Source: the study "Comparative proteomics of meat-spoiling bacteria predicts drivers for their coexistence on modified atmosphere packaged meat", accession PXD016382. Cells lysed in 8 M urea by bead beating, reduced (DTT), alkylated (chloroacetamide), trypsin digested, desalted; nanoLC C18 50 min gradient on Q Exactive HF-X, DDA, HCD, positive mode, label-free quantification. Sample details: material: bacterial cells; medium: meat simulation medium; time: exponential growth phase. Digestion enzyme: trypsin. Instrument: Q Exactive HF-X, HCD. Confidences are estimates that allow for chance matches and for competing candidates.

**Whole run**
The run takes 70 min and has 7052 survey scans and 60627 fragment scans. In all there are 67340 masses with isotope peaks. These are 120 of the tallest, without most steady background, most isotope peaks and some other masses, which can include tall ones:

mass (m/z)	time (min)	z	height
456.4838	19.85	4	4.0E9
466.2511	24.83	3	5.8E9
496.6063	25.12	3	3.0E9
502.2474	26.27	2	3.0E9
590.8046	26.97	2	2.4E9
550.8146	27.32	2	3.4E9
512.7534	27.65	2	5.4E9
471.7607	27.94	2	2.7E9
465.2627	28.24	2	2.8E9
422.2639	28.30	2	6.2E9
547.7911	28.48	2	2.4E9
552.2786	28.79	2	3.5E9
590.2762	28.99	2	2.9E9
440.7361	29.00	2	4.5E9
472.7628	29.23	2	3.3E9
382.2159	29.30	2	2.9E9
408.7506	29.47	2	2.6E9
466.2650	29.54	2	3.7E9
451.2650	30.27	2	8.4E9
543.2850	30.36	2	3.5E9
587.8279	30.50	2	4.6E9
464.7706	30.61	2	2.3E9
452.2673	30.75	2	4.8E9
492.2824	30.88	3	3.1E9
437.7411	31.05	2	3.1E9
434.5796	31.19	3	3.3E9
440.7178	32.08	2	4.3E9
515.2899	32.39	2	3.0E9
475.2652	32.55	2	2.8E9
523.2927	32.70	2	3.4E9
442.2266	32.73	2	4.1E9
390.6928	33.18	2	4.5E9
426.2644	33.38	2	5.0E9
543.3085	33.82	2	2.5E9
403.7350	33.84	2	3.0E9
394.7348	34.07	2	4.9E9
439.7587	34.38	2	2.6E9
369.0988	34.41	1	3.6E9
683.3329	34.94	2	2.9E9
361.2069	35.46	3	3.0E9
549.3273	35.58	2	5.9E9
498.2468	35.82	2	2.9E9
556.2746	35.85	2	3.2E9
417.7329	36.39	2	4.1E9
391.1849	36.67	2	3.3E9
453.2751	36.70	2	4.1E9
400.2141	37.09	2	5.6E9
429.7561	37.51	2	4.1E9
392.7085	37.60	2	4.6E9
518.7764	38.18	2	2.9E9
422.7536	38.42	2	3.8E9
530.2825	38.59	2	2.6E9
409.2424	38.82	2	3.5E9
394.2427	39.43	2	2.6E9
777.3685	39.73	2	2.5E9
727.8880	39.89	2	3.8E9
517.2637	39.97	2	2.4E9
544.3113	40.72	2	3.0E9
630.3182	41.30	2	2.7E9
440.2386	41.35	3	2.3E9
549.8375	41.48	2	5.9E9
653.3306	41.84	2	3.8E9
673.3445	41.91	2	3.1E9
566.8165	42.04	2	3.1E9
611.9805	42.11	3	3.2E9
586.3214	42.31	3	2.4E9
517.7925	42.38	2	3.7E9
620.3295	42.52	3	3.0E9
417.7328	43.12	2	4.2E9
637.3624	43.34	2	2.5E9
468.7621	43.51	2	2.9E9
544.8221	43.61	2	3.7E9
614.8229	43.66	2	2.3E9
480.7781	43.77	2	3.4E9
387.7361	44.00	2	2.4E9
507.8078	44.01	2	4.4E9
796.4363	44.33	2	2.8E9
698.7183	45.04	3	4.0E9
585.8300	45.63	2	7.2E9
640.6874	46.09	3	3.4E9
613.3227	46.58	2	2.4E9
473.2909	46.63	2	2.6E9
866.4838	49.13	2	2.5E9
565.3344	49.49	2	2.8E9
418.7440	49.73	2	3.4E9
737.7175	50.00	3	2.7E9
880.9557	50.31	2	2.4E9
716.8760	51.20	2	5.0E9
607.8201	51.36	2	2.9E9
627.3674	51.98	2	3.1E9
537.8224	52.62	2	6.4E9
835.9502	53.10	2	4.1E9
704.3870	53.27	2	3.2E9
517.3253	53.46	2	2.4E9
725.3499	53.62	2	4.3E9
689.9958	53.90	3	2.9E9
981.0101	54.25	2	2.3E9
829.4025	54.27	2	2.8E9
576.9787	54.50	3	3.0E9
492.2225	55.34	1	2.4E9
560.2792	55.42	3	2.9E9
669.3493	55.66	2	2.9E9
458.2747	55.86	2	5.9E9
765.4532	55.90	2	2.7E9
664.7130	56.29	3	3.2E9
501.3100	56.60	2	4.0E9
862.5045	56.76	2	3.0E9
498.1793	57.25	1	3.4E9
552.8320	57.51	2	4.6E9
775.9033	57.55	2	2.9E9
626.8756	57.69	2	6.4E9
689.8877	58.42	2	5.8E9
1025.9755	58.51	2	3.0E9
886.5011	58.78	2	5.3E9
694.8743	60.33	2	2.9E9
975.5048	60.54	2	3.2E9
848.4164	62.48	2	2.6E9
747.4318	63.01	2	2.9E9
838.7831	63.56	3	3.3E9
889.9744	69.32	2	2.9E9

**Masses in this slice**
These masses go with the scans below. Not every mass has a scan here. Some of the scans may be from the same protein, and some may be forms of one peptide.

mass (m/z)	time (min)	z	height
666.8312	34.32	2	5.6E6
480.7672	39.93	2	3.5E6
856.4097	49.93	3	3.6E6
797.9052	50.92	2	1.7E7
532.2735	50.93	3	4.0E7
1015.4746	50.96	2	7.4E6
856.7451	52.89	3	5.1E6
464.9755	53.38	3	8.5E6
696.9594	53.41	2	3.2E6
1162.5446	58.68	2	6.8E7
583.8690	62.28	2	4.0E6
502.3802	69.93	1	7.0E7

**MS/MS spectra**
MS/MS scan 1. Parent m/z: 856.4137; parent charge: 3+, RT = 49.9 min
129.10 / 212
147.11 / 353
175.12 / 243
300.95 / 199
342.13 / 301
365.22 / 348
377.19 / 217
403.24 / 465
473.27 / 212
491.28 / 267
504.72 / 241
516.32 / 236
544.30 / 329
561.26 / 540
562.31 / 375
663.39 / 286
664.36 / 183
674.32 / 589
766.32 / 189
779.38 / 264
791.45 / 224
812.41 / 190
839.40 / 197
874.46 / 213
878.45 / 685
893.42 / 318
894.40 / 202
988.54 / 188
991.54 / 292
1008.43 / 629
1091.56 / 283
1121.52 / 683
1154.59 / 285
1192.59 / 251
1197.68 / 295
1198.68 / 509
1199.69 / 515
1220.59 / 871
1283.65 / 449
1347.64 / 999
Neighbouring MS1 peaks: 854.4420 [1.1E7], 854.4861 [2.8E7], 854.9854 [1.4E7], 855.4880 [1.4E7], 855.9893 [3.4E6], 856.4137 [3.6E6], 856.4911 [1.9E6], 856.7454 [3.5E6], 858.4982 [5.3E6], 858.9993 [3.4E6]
Best candidate: AREYMDAGNLVPDEITNAM(ox)VADR, probability 0.90
From: Adenylate kinase (adk, A0AB35G074)
Labelled peaks:
- y1, 175.12
- int. PDE, 342.13
- b9 2+, 504.72
- b10 2+, 561.26
- y12 2+, 674.32
- b6, 766.32
- y8, 893.42
- b9, 1008.43
- b10, 1121.52
- a11, 1192.59
- b11, 1220.59
- y12, 1347.64

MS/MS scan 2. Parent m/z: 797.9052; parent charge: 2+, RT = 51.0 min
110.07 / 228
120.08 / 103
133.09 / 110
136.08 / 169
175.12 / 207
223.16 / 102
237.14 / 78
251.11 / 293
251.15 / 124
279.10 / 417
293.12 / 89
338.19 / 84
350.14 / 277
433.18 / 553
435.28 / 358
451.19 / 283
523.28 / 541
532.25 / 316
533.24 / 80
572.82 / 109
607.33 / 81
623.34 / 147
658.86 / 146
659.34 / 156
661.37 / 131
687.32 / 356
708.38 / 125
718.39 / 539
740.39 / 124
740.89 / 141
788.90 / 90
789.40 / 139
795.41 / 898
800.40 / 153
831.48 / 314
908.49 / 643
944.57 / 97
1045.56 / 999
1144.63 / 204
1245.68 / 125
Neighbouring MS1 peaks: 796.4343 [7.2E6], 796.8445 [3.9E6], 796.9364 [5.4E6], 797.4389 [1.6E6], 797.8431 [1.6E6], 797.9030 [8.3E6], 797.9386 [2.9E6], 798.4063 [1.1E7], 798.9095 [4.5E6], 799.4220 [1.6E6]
Best candidate: DYATVHISTGDIFR, probability 0.99
From: Adenylate kinase (adk, A0AB35G074)
Labelled peaks:
- Imm-H, 110.07
- Imm-F, 120.08
- Imm-Y, 136.08
- y1, 175.12
- int. HI-CO, 223.16
- int. VH, 237.14
- a2, 251.11
- int. HI, 251.15
- b2, 279.10
- int. TVH, 338.19
- b3, 350.14
- b4-H2O, 433.18
- y3, 435.28
- b4, 451.19
- y9 2+, 523.28
- b5-H2O, 532.25
- y10 2+, 572.82
- y5, 607.33
- y11 2+, 623.34
- y12 2+, 658.86
- b6, 687.32
- y6, 708.38
- y13 2+, 740.39
- y13 2+ iso1, 740.89
- p-H2O 2+, 788.90
- p-H2O 2+ iso1, 789.40
- y7, 795.41
- b7, 800.40
- y8, 908.49
- y9, 1045.56
- y10, 1144.63
- y11, 1245.68
Probable second peptide in the scan: SVYEATLLGGAASVTR (2+, m/z 797.94): y7 661.37, y8 718.39, y9 831.48, y10 944.57

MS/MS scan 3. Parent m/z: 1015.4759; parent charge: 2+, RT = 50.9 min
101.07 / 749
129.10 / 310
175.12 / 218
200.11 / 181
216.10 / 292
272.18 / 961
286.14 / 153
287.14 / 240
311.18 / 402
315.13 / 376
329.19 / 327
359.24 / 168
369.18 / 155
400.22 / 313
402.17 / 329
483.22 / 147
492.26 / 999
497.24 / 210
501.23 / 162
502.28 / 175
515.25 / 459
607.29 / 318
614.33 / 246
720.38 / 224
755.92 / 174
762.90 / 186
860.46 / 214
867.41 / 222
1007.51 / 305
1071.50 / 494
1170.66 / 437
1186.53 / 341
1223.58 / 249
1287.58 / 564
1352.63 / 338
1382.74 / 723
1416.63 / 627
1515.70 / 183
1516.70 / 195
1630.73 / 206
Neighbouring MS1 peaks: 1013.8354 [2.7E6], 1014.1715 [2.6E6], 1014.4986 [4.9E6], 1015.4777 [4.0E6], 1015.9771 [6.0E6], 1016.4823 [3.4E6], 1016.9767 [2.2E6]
Best candidate: LSQADVETDGFM(ox)LDGYPR, probability 0.99
From: Adenylate kinase (adk, A0AB35G074)
Labelled peaks:
- Imm-Q, 101.07
- y1, 175.12
- int. QA, 200.11
- int. SQ, 216.10
- y2, 272.18
- int. ADV, 286.14
- int. SQA, 287.14
- b3-H2O, 311.18
- int. QAD, 315.13
- b3, 329.19
- b4, 400.22
- int. SQAD, 402.17
- y4, 492.26
- b5-H2O, 497.24
- b5, 515.25
- y5, 607.29
- b6, 614.33
- y6, 720.38
- y7, 867.41
- y9-CH4SO, 1007.51
- y9, 1071.50
- y10, 1186.53
- y11-CH4SO, 1223.58
- y11, 1287.58
- y12-CH4SO, 1352.63
- y12, 1416.63
- y13, 1515.70
- y13 iso1, 1516.70
- y14, 1630.73

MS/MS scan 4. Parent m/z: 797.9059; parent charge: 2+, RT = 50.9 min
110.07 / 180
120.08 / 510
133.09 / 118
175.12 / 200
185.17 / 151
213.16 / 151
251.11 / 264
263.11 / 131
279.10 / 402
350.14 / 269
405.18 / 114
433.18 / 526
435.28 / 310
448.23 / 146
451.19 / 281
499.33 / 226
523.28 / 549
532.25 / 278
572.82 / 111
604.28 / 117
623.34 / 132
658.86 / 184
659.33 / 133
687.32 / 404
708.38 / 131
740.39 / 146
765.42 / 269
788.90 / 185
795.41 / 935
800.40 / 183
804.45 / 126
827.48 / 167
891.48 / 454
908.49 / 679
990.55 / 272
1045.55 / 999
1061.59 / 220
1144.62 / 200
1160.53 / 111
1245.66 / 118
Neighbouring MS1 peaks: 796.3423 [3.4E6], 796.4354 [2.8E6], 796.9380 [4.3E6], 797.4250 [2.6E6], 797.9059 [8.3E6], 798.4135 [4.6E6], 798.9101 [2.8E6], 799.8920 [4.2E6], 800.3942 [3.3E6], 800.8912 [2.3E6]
The same precursor as scan 2 and at about the same time. Shared peaks include that scan's y9, y9 2+, y10, y10 2+, y11, y11 2+, y12 2+ and y13 2+.
Best candidate: DYATVHISTGDIFR, probability 0.99
From: Adenylate kinase (adk, A0AB35G074)
Labelled peaks:
- Imm-H, 110.07
- Imm-F, 120.08
- y1, 175.12
- a2, 251.11
- b2, 279.10
- b3, 350.14
- b4-H2O, 433.18
- y3, 435.28
- b4, 451.19
- y9 2+, 523.28
- b5-H2O, 532.25
- y10 2+, 572.82
- y11 2+, 623.34
- y12 2+, 658.86
- b6, 687.32
- y6, 708.38
- y13 2+, 740.39
- p-H2O 2+, 788.90
- y7, 795.41
- b7, 800.40
- y8, 908.49
- y9, 1045.55
- y10, 1144.62
- b11, 1160.53
- y11, 1245.66

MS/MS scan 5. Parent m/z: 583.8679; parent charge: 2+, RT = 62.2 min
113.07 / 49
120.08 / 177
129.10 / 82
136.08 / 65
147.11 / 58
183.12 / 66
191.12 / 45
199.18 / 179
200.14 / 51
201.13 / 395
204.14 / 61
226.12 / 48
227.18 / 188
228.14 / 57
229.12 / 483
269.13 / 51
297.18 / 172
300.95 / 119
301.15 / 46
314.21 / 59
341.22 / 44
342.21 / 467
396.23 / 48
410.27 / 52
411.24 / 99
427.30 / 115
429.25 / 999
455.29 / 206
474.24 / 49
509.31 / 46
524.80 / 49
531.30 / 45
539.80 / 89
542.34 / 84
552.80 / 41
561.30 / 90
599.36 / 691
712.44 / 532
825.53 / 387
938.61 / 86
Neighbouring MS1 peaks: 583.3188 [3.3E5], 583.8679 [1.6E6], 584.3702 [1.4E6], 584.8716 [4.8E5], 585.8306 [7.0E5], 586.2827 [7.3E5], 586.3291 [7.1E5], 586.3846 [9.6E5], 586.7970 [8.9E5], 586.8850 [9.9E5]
Best candidate: N(deam)LILLGLPGAGK, probability 0.98
From: Adenylate kinase (adk, A0AB35G074)
Labelled peaks:
- y1-H2O, 129.10
- y1, 147.11
- int. LI-CO, 199.18
- a2, 201.13
- y2, 204.14
- int. PGA, 226.12
- int. LI, 227.18
- b2, 229.12
- a3, 314.21
- b3, 342.21
- a4, 427.30
- y5, 429.25
- b4, 455.29
- y6, 542.34
- y7, 599.36
- y8, 712.44
- y9, 825.53
- y10, 938.61

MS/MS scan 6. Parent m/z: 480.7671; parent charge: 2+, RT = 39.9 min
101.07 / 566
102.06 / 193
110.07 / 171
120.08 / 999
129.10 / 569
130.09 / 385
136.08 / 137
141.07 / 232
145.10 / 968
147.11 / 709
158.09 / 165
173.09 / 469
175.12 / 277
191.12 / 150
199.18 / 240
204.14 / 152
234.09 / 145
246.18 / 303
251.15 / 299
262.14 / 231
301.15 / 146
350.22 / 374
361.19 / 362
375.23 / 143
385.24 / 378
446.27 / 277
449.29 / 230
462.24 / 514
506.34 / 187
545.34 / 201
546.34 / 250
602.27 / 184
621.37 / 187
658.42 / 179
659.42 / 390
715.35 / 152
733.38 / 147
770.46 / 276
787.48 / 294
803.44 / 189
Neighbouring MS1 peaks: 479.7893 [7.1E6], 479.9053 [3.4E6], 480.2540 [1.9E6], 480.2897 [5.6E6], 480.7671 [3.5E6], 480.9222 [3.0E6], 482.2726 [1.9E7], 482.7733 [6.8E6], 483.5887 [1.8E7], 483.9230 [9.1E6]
Best candidate: GT(-h2o)QADFIVK, probability 0.90
From: Adenylate kinase (adk, A0AB35G074)
Labelled peaks:
- Imm-Q, 101.07
- Imm-F, 120.08
- y1-H2O, 129.10
- y1-NH3, 130.09
- b2, 141.07
- y1, 147.11
- y2, 246.18
- y4, 506.34
- b6, 602.27
- y5, 621.37
- b7, 715.35
- y7-NH3, 803.44

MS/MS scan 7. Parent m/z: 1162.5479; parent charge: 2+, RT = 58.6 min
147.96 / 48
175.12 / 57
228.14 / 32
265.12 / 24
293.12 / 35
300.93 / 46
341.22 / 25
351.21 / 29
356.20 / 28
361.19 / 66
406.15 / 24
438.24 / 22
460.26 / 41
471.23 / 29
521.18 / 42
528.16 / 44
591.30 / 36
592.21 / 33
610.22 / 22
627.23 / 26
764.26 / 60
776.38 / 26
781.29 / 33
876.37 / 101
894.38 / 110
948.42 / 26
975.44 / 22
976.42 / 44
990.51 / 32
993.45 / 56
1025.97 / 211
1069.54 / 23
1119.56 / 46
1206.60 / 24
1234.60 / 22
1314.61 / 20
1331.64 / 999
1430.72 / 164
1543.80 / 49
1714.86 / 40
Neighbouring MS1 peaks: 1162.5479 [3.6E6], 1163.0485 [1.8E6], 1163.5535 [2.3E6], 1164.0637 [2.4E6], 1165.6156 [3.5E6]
Best candidate: EYMDAGNLVPDEITNAMVADR, probability 0.99
From: Adenylate kinase (adk, A0AB35G074)
Labelled peaks:
- y1, 175.12
- int. NL, 228.14
- a2, 265.12
- b2, 293.12
- int. AGNL, 356.20
- y3, 361.19
- b3-H2O, 406.15
- y4, 460.26
- b4-H2O, 521.18
- y5, 591.30
- b5-H2O, 592.21
- b5, 610.22
- b7-NH3, 764.26
- y7, 776.38
- b7, 781.29
- b8-H2O, 876.37
- b8, 894.38
- b9-H2O, 975.44
- b9-NH3, 976.42
- y9, 990.51
- b9, 993.45
- y10, 1119.56
- y11, 1234.60
- y12-NH3, 1314.61
- y12, 1331.64
- y13, 1430.72
- y14, 1543.80
- y16, 1714.86

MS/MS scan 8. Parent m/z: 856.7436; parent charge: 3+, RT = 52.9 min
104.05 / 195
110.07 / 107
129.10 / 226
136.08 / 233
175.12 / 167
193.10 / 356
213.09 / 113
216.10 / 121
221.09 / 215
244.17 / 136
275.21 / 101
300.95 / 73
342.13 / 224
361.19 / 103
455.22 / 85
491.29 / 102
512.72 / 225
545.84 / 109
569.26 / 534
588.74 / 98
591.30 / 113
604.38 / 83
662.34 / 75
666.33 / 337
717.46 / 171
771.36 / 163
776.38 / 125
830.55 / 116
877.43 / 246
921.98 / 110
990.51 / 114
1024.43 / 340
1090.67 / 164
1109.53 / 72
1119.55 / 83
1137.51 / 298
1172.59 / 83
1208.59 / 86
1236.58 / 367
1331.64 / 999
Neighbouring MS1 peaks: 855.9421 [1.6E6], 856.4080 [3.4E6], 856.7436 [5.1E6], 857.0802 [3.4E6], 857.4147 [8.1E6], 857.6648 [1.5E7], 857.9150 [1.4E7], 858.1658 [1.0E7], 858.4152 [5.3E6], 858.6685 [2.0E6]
Best candidate: AREYM(ox)DAGNLVPDEITNAMVADR at M+1, probability 0.99
From: Adenylate kinase (adk, A0AB35G074)
Labelled peaks:
- Imm-M, 104.05
- Imm-Y, 136.08
- y1, 175.12
- int. PD, 213.09
- int. TN, 216.10
- int. PDE, 342.13
- y3, 361.19
- int. PDEI, 455.22
- b9 2+, 512.72
- b10 2+, 569.26
- y5, 591.30
- y6, 662.34
- y12 2+, 666.33
- y7, 776.38
- y8, 877.43
- y9, 990.51
- b9, 1024.43
- y10, 1119.55
- b10, 1137.51
- b11-CH4SO, 1172.59
- a11, 1208.59
- b11, 1236.58
- y12, 1331.64

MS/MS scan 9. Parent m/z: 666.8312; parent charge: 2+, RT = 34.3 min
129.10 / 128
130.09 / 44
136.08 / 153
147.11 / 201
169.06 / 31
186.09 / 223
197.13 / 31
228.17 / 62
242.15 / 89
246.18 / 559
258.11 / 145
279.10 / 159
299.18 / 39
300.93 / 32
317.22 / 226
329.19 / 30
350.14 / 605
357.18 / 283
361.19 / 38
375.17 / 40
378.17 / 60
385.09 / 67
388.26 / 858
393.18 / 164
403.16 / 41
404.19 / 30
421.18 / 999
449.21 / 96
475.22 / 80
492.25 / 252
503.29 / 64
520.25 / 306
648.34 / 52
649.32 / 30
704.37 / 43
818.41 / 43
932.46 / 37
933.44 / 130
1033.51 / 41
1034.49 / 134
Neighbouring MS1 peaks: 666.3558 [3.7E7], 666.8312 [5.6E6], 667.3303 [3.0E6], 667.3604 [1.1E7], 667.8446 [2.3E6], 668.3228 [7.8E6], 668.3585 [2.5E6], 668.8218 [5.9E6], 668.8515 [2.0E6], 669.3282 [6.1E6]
Best candidate: ANLTN(deam)NTELGER, probability 0.90
From: Adenylate kinase (adk, A0AB35G074)
Labelled peaks:
- b2-NH3, 169.06
- b2, 186.09
- b3, 299.18
- y3, 361.19
- y6, 704.37
- y7, 818.41
- y8, 933.44
- y9, 1034.49

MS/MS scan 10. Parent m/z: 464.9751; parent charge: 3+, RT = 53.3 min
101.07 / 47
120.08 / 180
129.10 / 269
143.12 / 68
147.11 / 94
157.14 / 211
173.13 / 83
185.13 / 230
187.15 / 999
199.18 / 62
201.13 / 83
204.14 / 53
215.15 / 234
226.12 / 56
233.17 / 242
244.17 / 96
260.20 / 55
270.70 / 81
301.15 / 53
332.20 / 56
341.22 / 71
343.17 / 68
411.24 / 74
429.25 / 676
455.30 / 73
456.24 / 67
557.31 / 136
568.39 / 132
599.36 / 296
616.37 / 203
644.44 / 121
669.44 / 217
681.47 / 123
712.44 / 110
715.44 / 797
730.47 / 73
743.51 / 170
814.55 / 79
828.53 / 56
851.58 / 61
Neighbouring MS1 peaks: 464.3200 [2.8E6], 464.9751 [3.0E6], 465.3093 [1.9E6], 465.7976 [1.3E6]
Against scan 5, the neutral mass is about 226.18 Da heavier. Recurring here: scan 5's y1, y2, y5, y7 and y8. Shifted by that mass: scan 5's b2 to 455.30 (b4 here), b3 to 568.39 (b5 here), b4 to 681.47 (b6 here).
Best candidate: VKNLILLGLPGAGK, probability 0.99
From: Adenylate kinase (adk, A0AB35G074)
Labelled peaks:
- y1-H2O, 129.10
- y1, 147.11
- y2, 204.14
- int. PGA, 226.12
- y4, 332.20
- int. NLI, 341.22
- y5, 429.25
- b4, 455.30
- b5, 568.39
- y7, 599.36
- b6, 681.47
- y8, 712.44
- b8, 851.58

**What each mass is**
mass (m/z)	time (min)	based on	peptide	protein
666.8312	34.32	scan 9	ANLTN(deam)NTELGER	adk
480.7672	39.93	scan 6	GT(-h2o)QADFIVK	adk
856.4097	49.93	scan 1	AREYMDAGNLVPDEITNAM(ox)VADR	adk
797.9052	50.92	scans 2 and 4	DYATVHISTGDIFR	adk
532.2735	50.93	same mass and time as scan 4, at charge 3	DYATVHISTGDIFR	adk
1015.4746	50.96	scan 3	LSQADVETDGFM(ox)LDGYPR	adk
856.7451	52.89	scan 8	AREYM(ox)DAGNLVPDEITNAMVADR at M+1	adk
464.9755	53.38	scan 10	VKNLILLGLPGAGK	adk
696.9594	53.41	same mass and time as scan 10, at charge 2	VKNLILLGLPGAGK	adk
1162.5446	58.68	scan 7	EYMDAGNLVPDEITNAMVADR	adk
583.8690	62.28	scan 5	N(deam)LILLGLPGAGK	adk
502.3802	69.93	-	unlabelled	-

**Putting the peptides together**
- Scans 1, 2, 3, 4, 5, 6, 7, 8, 9 and 10: 8 peptides of Adenylate kinase (adk, A0AB35G074). These scans cover residues 2-91 of its 187 residues.